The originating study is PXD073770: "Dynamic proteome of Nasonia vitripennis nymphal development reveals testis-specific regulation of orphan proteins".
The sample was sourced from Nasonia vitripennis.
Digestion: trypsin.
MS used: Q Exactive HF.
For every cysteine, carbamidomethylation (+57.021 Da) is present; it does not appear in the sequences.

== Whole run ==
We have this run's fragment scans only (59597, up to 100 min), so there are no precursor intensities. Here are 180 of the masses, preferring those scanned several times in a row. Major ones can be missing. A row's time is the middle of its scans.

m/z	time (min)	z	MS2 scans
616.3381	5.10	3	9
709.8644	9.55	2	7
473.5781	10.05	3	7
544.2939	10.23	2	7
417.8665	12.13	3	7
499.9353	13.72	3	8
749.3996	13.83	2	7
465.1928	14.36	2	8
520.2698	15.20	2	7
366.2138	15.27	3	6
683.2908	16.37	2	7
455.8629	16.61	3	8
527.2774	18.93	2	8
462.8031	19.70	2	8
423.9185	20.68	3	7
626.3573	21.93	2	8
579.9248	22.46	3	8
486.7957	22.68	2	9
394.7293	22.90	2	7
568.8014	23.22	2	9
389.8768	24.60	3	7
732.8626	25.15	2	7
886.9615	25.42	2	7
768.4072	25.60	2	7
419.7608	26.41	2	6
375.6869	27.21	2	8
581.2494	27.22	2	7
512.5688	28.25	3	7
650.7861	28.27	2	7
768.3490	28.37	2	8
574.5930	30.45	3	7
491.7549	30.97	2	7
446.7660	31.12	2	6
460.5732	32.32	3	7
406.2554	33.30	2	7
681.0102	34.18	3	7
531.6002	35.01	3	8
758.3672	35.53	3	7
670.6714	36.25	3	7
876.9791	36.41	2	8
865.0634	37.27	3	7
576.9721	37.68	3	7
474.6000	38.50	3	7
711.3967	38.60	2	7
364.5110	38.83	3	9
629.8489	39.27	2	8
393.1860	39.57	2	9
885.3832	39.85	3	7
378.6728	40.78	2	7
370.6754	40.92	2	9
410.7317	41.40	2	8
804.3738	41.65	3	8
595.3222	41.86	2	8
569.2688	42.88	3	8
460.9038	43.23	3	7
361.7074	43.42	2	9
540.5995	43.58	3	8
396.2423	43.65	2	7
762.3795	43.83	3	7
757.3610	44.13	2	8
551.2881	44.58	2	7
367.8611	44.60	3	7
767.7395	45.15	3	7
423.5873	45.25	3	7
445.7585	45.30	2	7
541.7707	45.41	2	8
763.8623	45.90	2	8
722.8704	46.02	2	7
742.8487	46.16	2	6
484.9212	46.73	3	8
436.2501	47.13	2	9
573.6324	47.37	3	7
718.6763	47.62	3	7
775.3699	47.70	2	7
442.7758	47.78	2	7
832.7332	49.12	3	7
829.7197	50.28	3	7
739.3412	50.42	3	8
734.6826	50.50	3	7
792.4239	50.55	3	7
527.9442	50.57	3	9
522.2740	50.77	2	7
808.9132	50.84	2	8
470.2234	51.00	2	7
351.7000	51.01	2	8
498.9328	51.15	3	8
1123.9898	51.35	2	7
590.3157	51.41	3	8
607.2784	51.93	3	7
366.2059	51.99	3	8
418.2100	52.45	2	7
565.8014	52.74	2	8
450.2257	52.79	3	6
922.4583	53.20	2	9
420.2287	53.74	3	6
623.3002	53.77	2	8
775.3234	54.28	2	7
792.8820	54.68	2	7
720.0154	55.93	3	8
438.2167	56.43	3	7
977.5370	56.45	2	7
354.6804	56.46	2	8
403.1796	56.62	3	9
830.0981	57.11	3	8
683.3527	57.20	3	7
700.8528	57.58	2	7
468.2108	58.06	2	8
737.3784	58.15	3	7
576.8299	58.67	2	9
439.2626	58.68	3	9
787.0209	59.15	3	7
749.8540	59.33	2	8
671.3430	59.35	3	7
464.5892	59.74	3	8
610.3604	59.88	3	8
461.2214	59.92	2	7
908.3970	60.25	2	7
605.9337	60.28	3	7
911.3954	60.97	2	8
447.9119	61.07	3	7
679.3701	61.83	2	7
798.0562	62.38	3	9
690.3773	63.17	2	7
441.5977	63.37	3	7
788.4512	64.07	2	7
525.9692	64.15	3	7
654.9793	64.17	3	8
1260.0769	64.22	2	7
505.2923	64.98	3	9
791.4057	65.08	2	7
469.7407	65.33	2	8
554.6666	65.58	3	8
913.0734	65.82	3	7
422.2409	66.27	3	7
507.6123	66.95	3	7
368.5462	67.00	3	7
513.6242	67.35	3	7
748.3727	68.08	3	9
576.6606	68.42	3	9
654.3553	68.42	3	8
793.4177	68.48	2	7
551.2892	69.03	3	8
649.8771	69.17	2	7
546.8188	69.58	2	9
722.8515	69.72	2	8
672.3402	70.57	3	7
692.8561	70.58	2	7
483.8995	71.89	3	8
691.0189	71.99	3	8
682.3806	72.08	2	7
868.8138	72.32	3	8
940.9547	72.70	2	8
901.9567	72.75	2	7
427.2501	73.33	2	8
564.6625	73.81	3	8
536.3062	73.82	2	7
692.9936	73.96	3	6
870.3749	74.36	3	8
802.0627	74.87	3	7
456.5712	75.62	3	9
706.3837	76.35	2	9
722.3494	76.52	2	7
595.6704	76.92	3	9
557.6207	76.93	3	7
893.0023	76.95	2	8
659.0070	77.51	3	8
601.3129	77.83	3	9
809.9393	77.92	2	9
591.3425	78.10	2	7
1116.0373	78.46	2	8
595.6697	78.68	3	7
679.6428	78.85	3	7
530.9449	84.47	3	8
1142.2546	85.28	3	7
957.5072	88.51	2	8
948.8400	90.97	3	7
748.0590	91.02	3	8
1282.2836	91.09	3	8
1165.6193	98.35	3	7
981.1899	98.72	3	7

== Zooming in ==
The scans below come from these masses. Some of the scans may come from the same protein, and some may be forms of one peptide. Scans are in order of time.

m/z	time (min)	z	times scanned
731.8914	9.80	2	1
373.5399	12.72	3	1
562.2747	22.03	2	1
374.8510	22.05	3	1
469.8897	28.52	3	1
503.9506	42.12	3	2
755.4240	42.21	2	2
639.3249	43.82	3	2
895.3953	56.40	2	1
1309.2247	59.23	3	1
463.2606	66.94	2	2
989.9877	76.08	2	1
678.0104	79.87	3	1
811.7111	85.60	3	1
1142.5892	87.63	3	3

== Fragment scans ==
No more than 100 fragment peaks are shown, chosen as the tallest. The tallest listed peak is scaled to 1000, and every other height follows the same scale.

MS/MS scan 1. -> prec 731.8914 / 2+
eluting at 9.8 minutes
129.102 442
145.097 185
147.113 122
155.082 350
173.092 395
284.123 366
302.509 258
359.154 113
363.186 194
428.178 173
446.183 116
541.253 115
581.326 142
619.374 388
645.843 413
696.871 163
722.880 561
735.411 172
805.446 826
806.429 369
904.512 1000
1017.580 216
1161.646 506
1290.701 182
Identified fragments:
* 147.113 = y1 +K
* 363.186 = y3 +SE
* 619.374 = y5 +KK
* 805.446 = y7 +AD
* 904.512 = y8 +V
* 1017.580 = y9 +I
* 1161.646 = y11 +GS
* 581.326 = y11^2
* 1290.701 = y12 +E
* 645.843 = y12^2
* 173.092 = b2 +AT
* 359.154 = b4 +EG
* 446.183 = b5 +S
* 129.102 = y1-18
* 155.082 = b2-18
* 284.123 = b3-18
* 428.178 = b5-18
* 541.253 = b6-18
* 145.097 = a2
* 722.880 = prec-18^2
Peptide matches:
* ATEGSIVADKKSEK - 99%
Protein: Proteasome subunit beta (100121398, A0A7M7G7V8)

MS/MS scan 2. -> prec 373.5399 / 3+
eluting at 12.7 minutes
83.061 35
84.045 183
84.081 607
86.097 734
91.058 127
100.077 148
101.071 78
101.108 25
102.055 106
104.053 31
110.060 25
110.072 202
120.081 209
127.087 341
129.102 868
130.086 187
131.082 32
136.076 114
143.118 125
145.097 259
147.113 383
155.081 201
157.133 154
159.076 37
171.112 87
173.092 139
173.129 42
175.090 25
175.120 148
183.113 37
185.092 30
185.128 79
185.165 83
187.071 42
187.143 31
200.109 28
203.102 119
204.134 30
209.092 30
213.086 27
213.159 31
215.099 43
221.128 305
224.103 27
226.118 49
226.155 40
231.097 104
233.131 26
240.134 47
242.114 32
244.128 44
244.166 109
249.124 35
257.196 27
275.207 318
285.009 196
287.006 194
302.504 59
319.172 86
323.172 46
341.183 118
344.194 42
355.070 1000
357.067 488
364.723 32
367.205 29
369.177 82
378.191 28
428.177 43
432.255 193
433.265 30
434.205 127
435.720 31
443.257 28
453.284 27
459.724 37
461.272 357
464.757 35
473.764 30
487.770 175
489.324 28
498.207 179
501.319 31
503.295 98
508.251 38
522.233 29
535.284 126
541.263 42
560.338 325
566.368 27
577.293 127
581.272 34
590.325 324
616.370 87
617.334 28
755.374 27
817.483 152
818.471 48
Against scan 1, the neutral mass is about 344.17 Da lighter. Shared peaks include scan 1's b2 and y1. Shifted by that mass, divided by the ion's charge: that scan's y5 to 275.207 (y2 here), y7 to 461.272 (y4 here), y8 to 560.338 (y5 here), y11 to 817.483 (y8 here), y12^2 to 473.764 (y9^2 here).
Identified fragments:
* 147.113 = y1 +K
* 275.207 = y2 +K
* 461.272 = y4 +AD
* 560.338 = y5 +V
* 817.483 = y8 +GSI
* 473.764 = y9^2 +E
* 173.092 = b2 +AT
* 129.102 = y1-18
* 130.086 = y1-17
* 257.196 = y2-18
* 443.257 = y4-18
* 464.757 = y9-18^2
* 155.081 = b2-18
* 428.177 = b5-18
* 541.263 = b6-18
* 145.097 = a2
* 84.045 = imm. E-18
* 84.081 = imm. K-17
* 86.097 = imm. L/I
* 101.108 = imm. K
* 102.055 = imm. E
Peptide matches:
* ATEGSIVADKK - 99%
Protein: Proteasome subunit beta (100121398, A0A7M7G7V8)

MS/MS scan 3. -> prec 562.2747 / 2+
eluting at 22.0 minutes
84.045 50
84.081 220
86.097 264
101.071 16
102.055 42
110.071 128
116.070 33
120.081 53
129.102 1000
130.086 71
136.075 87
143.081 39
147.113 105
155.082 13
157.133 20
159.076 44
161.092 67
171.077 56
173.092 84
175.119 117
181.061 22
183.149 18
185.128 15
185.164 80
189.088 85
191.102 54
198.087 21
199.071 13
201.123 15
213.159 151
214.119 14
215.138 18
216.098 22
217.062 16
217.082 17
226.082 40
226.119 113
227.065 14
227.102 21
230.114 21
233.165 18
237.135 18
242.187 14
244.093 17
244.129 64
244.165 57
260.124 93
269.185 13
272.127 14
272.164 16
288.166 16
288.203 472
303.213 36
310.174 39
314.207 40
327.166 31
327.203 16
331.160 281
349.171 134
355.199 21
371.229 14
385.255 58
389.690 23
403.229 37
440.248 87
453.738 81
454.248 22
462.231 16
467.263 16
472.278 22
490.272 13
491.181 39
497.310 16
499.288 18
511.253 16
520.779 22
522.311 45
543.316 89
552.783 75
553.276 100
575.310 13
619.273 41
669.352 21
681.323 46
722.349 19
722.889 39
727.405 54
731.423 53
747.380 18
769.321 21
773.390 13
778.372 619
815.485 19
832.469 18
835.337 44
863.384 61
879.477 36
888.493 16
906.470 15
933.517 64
Identified fragments:
* 175.119 = y1 +R
* 288.203 = y2 +I
* 403.229 = y3 +D
* 681.323 = y5 +YD
* 778.372 = y6 +P
* 389.690 = y6^2
* 906.470 = y7 +K
* 453.738 = y7^2
* 511.253 = y8^2 +D
* 217.082 = b2 +TD
* 835.337 = b7
* 199.071 = b2-18
* 327.166 = b3-18
* 189.088 = a2
* 491.181 = internal PYDD
* 84.081 = imm. K-17
* 86.097 = imm. L/I
* 136.075 = imm. Y
Peptide matches:
* TDKPYDDIR at M+1 - 99%
Protein: peptidylprolyl isomerase (100122629, A0A7M7G7L8)

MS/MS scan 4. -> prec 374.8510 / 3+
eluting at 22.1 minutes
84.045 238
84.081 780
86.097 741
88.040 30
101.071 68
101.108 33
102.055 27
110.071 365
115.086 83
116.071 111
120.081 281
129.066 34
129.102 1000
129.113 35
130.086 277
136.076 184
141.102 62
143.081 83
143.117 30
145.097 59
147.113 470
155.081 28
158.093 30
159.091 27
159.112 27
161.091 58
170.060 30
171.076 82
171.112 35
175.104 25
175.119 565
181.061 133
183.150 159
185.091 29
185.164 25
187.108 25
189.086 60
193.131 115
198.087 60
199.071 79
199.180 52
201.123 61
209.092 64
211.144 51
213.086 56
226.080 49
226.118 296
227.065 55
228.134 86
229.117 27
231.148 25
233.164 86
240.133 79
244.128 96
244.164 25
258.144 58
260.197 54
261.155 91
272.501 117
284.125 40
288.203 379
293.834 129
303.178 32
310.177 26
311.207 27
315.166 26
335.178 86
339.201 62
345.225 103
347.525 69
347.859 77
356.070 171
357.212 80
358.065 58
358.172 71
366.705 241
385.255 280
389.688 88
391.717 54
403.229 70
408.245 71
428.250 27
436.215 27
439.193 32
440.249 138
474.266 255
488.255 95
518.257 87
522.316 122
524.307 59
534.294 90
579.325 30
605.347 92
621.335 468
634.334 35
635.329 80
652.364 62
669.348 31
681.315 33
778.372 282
Identified fragments:
* 175.119 = y1 +R
* 288.203 = y2 +I
* 403.229 = y3 +D
* 518.257 = y4 +D
* 681.315 = y5 +Y
* 778.372 = y6 +P
* 389.688 = y6^2
* 158.093 = y1-17
* 199.071 = b2-18
* 189.086 = a2
* 84.081 = imm. K-17
* 86.097 = imm. L/I
* 88.040 = imm. D
* 101.108 = imm. K
* 129.113 = imm. R
* 136.076 = imm. Y
Peptide matches:
* TDKPYDDIR - 90%
Protein: peptidylprolyl isomerase (100122629, A0A7M7G7L8)

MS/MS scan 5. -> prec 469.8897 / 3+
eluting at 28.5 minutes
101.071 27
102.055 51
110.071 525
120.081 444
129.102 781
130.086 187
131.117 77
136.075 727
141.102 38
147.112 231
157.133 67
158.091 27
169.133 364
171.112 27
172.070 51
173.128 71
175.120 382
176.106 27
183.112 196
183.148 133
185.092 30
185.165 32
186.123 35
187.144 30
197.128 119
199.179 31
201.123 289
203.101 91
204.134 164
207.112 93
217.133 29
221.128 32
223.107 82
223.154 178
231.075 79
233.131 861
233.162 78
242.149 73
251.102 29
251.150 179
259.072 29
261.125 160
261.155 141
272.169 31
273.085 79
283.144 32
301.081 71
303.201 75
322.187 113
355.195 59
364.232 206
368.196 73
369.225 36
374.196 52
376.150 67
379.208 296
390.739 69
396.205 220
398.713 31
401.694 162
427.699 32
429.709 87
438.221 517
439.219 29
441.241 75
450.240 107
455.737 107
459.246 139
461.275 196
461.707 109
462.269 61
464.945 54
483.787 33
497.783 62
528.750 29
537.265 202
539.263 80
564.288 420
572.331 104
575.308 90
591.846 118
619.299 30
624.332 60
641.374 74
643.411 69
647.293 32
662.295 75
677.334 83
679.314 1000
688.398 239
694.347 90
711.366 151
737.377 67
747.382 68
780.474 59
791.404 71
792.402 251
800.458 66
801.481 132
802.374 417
Identified fragments:
* 175.120 = y1 +R
* 459.246 = y3 +FH
* 572.331 = y4 +I
* 355.195 = y5^2 +H
* 398.713 = y6^2 +S
* 455.737 = y7^2 +N
* 537.265 = y8^2 +Y
* 172.070 = b2 +NG
* 158.091 = y1-17
* 528.750 = y8-17^2
* 110.071 = imm. H
* 120.081 = imm. F
* 136.075 = imm. Y
Peptide matches:
* NGYYNSHIFHR - 98%
Protein: peptidylprolyl isomerase (100122629, A0A7M7G7L8)
Looks chimeric with: M[+15.9949]LDNAGFR (2+, m/z 470.22): b2 261.125, y2 322.187, y3 379.208, y5 564.288, y6 679.314, y7 792.402

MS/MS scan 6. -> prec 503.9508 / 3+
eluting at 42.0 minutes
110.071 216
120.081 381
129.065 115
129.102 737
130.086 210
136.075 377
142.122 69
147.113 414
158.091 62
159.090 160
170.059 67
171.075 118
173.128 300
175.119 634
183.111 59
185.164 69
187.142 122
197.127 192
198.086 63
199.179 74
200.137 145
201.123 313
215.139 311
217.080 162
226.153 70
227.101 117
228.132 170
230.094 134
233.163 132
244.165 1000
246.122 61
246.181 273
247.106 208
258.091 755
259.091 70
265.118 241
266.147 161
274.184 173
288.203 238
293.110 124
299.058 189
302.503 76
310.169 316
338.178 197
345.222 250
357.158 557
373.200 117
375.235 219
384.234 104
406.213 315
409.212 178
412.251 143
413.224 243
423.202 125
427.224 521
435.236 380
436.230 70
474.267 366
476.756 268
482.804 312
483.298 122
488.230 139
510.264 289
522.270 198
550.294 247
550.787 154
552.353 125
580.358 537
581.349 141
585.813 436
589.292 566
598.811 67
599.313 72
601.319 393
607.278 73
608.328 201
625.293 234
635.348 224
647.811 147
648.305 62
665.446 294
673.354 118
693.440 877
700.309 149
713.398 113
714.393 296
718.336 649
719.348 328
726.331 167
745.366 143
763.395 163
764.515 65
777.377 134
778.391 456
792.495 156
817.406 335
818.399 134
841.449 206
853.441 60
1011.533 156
Identified fragments:
* 175.119 = y1 +R
* 274.184 = y2 +V
* 345.222 = y3 +A
* 474.267 = y4 +E
* 589.292 = y5 +D
* 718.336 = y6 +E
* 817.406 = y7 +V
* 409.212 = y7^2
* 228.132 = b2 +NI
* 384.234 = b3 +R
* 580.358 = b5 +PV
* 693.440 = b6 +I
* 792.495 = b7 +V
* 158.091 = y1-17
* 1011.533 = y9-18
* 200.137 = a2
* 665.446 = a6
* 764.515 = a7
Peptide matches:
* NIRPVIVEDEAVR - 99%
Protein: Proteasome subunit beta (100121398, A0A7M7G7V8)

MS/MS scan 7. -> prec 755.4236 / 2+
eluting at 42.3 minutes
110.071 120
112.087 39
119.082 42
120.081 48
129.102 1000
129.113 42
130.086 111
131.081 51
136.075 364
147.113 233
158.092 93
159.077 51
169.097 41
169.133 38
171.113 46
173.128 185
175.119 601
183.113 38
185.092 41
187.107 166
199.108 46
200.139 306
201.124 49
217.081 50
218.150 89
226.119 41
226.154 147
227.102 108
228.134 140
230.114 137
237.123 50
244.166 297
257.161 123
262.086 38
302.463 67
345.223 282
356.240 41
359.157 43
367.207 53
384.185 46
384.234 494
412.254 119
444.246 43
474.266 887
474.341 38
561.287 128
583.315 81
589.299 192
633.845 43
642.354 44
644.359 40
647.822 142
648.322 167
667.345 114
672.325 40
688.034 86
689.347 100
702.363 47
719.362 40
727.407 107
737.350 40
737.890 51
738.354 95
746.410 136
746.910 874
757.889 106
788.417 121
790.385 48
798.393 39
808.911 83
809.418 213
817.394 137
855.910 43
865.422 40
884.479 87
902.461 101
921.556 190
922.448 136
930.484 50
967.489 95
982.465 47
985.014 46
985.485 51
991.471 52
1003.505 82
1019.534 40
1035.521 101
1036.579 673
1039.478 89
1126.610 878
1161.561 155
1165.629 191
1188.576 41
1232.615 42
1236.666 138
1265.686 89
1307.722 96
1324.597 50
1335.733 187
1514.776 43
The same neutral mass as scan 6, at another charge and at about the same time. Recurring here: scan 6's b2, b3, y1, y3, y4, y5 and y7.
Identified fragments:
* 175.119 = y1 +R
* 345.223 = y3 +AV
* 474.266 = y4 +E
* 589.299 = y5 +D
* 817.394 = y7 +VE
* 930.484 = y8 +I
* 1126.610 = y10 +PV
* 228.134 = b2 +NI
* 384.234 = b3 +R
* 921.556 = b8
* 1036.579 = b9 +D
* 1165.629 = b10 +E
* 583.315 = b10^2
* 1236.666 = b11 +A
* 1335.733 = b12 +V
* 158.092 = y1-17
* 257.161 = y2-17
* 1265.686 = y11-17
* 367.207 = b3-17
* 1019.534 = b9-17
* 200.139 = a2
* 356.240 = a3
* 746.410 = prec-18^2
* 746.910 = prec-17^2
* 171.113 = internal AV
* 112.087 = imm. R-17
* 129.113 = imm. R
Peptide matches:
* NIRPVIVEDEAVR - 99%
Protein: Proteasome subunit beta (100121398, A0A7M7G7V8)
Looks chimeric with: KAGIANM[+15.9949]YGIAGTTNVQGEEVK (3+, m/z 756.39): y1 147.113, y5 561.287, y6 689.347, b7 702.363, y7 788.417, b8 865.422, y8 902.461, b9 922.448, y9 1003.505, y12 1232.615

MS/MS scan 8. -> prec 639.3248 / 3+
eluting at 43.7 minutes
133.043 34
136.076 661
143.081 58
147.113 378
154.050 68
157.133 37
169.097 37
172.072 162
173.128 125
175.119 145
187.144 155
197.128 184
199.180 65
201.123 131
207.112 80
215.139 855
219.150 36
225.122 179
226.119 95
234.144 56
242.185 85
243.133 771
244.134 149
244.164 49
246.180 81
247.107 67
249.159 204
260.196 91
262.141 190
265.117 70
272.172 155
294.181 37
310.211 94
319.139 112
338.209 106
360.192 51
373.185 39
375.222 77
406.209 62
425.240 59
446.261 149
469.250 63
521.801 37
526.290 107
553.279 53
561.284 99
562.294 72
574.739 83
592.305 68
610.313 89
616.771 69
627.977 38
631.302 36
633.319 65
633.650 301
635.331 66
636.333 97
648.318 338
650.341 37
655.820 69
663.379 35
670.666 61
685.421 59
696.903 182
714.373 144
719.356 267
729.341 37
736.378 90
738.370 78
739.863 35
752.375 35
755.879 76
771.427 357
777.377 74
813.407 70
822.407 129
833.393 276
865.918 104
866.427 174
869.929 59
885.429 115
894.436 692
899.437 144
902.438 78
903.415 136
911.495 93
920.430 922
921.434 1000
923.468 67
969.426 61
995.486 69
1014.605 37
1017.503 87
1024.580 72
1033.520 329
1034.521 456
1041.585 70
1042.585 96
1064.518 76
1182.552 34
Identified fragments:
* 147.113 = y1 +K
* 246.180 = y2 +V
* 406.209 = y3 +C
* 995.486 = y8
* 714.373 = y11^2 +YIR
* 822.407 = y13^2 +TD
* 865.918 = y14^2 +S
* 894.436 = y15^2 +G
* 655.820 = b11^2
* 755.879 = b13^2 +LS
* 885.429 = b15^2 +CV
* 813.407 = y13-18^2
* 169.097 = b2-17
* 633.319 = prec-18^3
* 633.650 = prec-17^3
* 133.043 = imm. C(cam)
* 136.076 = imm. Y
* 866.427 = y14^2 isotope
Peptide matches:
* KGSTDYIRPYELSCVK - 99%
Protein: Proteasome subunit beta (100121398, A0A7M7G7V8)

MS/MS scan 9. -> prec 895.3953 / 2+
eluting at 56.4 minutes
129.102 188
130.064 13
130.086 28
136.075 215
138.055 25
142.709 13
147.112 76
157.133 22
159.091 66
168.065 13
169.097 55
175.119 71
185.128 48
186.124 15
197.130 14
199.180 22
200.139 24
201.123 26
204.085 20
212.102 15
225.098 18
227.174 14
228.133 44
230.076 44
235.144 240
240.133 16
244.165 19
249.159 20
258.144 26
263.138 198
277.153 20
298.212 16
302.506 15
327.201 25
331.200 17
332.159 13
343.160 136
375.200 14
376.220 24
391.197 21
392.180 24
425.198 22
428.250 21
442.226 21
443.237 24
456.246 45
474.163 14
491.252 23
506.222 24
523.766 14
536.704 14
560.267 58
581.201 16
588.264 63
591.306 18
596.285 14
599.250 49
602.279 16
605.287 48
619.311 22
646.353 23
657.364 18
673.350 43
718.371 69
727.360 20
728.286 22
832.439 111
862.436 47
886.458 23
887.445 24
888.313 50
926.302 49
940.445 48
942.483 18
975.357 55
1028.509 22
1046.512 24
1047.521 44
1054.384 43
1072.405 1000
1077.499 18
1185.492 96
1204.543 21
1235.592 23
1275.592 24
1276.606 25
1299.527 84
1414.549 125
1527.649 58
Identified fragments:
* 147.112 = y1 +K
* 599.250 = y4 +CYE
* 728.286 = y5 +E
* 888.313 = y6 +C
* 975.357 = y7 +S
* 1072.405 = y8 +P
* 536.704 = y8^2
* 1185.492 = y9 +L
* 1299.527 = y10 +N
* 1414.549 = y11 +D
* 1527.649 = y12 +L
* 263.138 = b2 +VY
* 376.220 = b3 +L
* 491.252 = b4 +D
* 605.287 = b5 +N
* 718.371 = b6 +L
* 129.102 = y1-18
* 130.086 = y1-17
* 258.144 = y2-18
* 1054.384 = y8-18
* 588.264 = b5-17
* 235.144 = a2
* 200.139 = internal NL-28
* 228.133 = internal NL
* 230.076 = internal DN
* 249.159 = internal YL-28
* 277.153 = internal YL
* 343.160 = internal LDN
* 392.180 = internal YLD
* 456.246 = internal LDNL
* 474.163 = internal PSCE
* 506.222 = internal YLDN
* 136.075 = imm. Y
Peptide matches:
* VYLDNLPSCECYEK - 99%
Protein: peptidylprolyl isomerase (100122629, A0A7M7G7L8)

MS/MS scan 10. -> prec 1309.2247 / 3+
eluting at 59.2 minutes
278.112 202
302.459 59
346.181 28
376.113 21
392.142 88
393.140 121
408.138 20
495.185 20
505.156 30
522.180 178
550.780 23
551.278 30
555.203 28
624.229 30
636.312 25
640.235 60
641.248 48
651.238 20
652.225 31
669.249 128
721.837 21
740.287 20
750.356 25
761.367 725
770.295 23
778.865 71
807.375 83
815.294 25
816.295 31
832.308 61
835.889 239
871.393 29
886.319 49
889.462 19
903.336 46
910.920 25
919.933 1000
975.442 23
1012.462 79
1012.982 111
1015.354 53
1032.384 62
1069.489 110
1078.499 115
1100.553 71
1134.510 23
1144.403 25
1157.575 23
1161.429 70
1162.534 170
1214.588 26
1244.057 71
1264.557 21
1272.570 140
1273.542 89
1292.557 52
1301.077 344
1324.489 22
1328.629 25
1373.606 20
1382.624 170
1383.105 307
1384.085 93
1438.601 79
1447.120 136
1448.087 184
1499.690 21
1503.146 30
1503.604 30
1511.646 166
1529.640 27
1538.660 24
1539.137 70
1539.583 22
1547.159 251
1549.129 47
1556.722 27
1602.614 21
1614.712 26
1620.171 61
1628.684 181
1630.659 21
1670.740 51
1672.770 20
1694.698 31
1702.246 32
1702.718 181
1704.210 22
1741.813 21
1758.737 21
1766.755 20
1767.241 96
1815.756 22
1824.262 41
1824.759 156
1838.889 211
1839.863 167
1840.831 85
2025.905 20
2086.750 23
Identified fragments: -
Peptide matches: none found

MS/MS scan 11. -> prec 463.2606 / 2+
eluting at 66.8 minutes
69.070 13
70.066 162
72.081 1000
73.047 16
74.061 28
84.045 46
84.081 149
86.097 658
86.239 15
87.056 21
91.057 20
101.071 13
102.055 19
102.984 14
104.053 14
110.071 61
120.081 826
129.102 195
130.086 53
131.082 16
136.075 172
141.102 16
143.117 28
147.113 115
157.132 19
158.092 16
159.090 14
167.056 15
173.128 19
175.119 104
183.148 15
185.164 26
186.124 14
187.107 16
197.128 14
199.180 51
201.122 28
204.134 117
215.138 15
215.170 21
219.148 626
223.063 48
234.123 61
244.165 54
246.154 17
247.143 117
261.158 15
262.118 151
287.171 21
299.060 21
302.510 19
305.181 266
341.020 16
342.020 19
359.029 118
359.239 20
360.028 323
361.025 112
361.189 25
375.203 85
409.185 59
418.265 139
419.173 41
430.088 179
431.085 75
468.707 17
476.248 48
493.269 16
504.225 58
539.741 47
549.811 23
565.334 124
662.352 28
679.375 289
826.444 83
Identified fragments:
* 147.113 = y1 +K
* 204.134 = y2 +G
* 305.181 = y3 +T
* 418.265 = y4 +L
* 565.334 = y5 +F
* 679.375 = y6 +N
* 826.444 = y7 +F
* 247.143 = b2 +VF
* 361.189 = b3 +N
* 129.102 = y1-18
* 130.086 = y1-17
* 186.124 = y2-18
* 187.107 = y2-17
* 287.171 = y3-18
* 201.122 = y4-17^2
* 662.352 = y6-17
* 219.148 = a2
* 197.128 = internal LT-18
* 215.138 = internal LT
* 234.123 = internal FN-28
* 261.158 = internal FL
* 262.118 = internal FN
* 375.203 = internal NFL
* 409.185 = internal FNF
* 476.248 = internal NFLT
* 72.081 = imm. V
* 74.061 = imm. T
* 84.081 = imm. K-17
* 86.097 = imm. L/I
* 87.056 = imm. N
* 120.081 = imm. F
Peptide matches:
* VFNFLTGK - 99%
Protein: peptidylprolyl isomerase (100122629, A0A7M7G7L8)

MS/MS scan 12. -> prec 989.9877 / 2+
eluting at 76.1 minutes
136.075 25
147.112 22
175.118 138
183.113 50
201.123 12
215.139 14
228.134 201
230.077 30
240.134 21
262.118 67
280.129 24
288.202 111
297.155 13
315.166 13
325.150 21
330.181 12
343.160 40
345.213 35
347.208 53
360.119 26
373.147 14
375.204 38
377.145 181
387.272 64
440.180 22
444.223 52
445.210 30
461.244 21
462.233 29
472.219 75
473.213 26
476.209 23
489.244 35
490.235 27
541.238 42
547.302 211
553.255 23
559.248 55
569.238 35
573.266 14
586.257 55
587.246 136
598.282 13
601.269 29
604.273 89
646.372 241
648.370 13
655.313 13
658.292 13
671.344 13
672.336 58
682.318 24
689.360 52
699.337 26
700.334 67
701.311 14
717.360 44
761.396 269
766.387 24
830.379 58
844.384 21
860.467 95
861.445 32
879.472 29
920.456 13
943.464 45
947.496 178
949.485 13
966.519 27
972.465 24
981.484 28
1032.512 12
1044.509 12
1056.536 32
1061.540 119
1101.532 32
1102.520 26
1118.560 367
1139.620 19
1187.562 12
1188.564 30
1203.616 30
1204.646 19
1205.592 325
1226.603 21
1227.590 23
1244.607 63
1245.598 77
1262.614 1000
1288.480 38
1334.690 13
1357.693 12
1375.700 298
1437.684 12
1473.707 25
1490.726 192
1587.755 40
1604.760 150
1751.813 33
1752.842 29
Identified fragments:
* 175.118 = y1 +R
* 288.202 = y2 +I
* 387.272 = y3 +V
* 547.302 = y4 +C
* 646.372 = y5 +V
* 761.396 = y6 +D
* 860.467 = y7 +V
* 947.496 = y8 +S
* 1061.540 = y9 +N
* 1118.560 = y10 +G
* 1205.592 = y11 +S
* 1262.614 = y12 +G
* 1375.700 = y13 +L
* 1490.726 = y14 +D
* 1604.760 = y15 +N
* 228.134 = b3 +AGV
* 375.204 = b4 +F
* 489.244 = b5 +N
* 604.273 = b6 +D
* 717.360 = b7 +L
* 1044.509 = y9-17
* 1101.532 = y10-17
* 1188.564 = y11-17
* 1244.607 = y12-18
* 1245.598 = y12-17
* 1357.693 = y13-18
* 1473.707 = y14-17
* 472.219 = b5-17
* 586.257 = b6-18
* 587.246 = b6-17
* 700.334 = b7-17
* 844.384 = b9-17
* 347.208 = a4
* 689.360 = a7
* 230.077 = internal ND
* 262.118 = internal FN
* 315.166 = internal LGSG
* 343.160 = internal NDL
* 377.145 = internal FND
Peptide matches:
* AGVFNDLGSGNSVDVCVIR - 99%
Protein: Proteasome subunit beta (100121398, A0A7M7G7V8)

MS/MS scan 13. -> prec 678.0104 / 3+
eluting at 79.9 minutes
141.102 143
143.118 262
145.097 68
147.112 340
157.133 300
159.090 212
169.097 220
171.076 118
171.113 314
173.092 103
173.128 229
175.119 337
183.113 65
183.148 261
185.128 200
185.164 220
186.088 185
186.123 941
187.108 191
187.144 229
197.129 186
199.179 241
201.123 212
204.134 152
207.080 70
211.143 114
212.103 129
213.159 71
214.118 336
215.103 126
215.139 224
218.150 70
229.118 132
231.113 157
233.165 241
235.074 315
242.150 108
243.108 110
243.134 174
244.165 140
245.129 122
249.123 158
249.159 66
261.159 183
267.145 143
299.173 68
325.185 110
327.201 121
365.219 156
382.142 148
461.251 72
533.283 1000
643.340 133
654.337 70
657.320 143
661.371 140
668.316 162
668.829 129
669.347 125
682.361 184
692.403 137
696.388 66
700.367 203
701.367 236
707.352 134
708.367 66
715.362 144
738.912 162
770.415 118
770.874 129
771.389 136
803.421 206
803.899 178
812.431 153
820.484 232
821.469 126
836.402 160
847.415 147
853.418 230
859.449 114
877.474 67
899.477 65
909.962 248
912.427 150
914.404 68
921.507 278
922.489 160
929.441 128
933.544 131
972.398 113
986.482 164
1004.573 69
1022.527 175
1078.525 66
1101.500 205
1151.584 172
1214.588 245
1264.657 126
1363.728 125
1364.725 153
Identified fragments:
* 147.112 = y1 +K
* 218.150 = y2 +A
* 365.219 = y3 +F
* 183.113 = y3^2
* 657.320 = y5 +YE
* 770.415 = y6 +L
* 986.482 = y8 +TD
* 1101.500 = y9 +D
* 1214.588 = y10 +L
* 715.362 = y12^2 +SK
* 853.418 = y14^2 +FE
* 909.962 = y15^2 +L
* 214.118 = b2 +NV
* 327.201 = b3 +L
* 201.123 = y2-17
* 770.874 = y13-18^2
* 186.123 = a2
Peptide matches:
* NVLFESKLDTDLYEFAK - 90%
Protein: peptidylprolyl isomerase (100122629, A0A7M7G7L8)

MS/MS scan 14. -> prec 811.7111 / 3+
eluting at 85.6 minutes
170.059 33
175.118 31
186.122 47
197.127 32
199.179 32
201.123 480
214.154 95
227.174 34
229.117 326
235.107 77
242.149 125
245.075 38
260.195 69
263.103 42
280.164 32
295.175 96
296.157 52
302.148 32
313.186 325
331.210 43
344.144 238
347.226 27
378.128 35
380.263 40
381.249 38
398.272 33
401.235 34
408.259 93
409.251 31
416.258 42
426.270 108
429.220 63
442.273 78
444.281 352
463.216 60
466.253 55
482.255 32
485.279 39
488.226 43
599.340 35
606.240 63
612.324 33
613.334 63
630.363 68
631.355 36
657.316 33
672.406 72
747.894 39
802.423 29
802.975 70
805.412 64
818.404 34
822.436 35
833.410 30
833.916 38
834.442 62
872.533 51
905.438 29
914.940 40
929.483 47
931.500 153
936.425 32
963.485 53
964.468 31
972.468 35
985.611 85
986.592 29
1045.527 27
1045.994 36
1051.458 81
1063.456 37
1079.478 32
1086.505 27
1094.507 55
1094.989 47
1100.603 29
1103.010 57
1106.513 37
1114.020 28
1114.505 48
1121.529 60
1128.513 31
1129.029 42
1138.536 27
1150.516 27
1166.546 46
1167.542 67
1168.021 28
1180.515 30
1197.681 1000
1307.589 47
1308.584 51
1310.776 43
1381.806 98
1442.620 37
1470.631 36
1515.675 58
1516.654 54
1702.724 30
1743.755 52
Identified fragments: -
Peptide matches: unknown
Several fragments fit a peptide of similar m/z: QIAIPDLSLPLSLSR (2+, m/z 811.98): y1 175.118, b2 242.149, b3 313.186, b4 426.270, y6 672.406, y9 985.611, y11 1197.681, y12 1310.776, y13 1381.806

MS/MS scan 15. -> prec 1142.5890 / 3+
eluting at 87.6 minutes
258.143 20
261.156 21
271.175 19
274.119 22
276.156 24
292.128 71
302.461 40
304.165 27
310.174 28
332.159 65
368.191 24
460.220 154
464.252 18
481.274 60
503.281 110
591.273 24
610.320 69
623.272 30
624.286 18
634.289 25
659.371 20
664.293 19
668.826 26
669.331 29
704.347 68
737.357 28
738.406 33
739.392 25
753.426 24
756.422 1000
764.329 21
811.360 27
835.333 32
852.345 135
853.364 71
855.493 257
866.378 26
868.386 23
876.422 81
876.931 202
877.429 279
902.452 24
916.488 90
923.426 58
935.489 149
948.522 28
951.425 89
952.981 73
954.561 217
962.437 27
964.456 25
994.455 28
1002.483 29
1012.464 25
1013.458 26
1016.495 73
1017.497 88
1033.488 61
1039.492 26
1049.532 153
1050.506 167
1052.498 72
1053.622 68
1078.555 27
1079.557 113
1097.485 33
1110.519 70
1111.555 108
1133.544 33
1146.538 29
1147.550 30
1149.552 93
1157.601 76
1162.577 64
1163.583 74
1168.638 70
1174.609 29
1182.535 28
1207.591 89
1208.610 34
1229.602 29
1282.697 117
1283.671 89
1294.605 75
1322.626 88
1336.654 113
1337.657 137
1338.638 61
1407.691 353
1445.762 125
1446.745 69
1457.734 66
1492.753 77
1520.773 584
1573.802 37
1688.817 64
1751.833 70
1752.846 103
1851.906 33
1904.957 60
Identified fragments: -
Peptide matches: not identified

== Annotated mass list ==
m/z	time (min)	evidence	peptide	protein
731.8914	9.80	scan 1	ATEGSIVADKKSEK	Proteasome subunit beta (A0A7M7G7V8)
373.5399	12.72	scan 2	ATEGSIVADKK	Proteasome subunit beta (A0A7M7G7V8)
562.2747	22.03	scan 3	TDKPYDDIR at M+1	peptidylprolyl isomerase (A0A7M7G7L8)
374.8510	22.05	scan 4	TDKPYDDIR	peptidylprolyl isomerase (A0A7M7G7L8)
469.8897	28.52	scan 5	NGYYNSHIFHR	peptidylprolyl isomerase (A0A7M7G7L8)
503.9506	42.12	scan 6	NIRPVIVEDEAVR	Proteasome subunit beta (A0A7M7G7V8)
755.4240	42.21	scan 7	NIRPVIVEDEAVR	Proteasome subunit beta (A0A7M7G7V8)
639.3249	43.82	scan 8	KGSTDYIRPYELSCVK	Proteasome subunit beta (A0A7M7G7V8)
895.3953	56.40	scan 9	VYLDNLPSCECYEK	peptidylprolyl isomerase (A0A7M7G7L8)
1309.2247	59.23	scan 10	unlabelled	-
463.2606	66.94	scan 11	VFNFLTGK	peptidylprolyl isomerase (A0A7M7G7L8)
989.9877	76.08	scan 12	AGVFNDLGSGNSVDVCVIR	Proteasome subunit beta (A0A7M7G7V8)
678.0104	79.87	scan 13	NVLFESKLDTDLYEFAK	peptidylprolyl isomerase (A0A7M7G7L8)
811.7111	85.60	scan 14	unlabelled	-
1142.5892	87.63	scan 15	unlabelled	-

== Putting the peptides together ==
- Scans 1, 2, 6, 7, 8 and 12: 5 peptides of Proteasome subunit beta (100121398, A0A7M7G7V8). These scans cover residues 59-72, 200-234 and 254-266 of its 277 residues.
- Scans 3, 4, 5, 9, 11 and 13: 5 peptides of peptidylprolyl isomerase (100122629, A0A7M7G7L8). These scans cover residues 40-53, 230-246, 274-281, 491-501 and 597-605 of its 612 residues.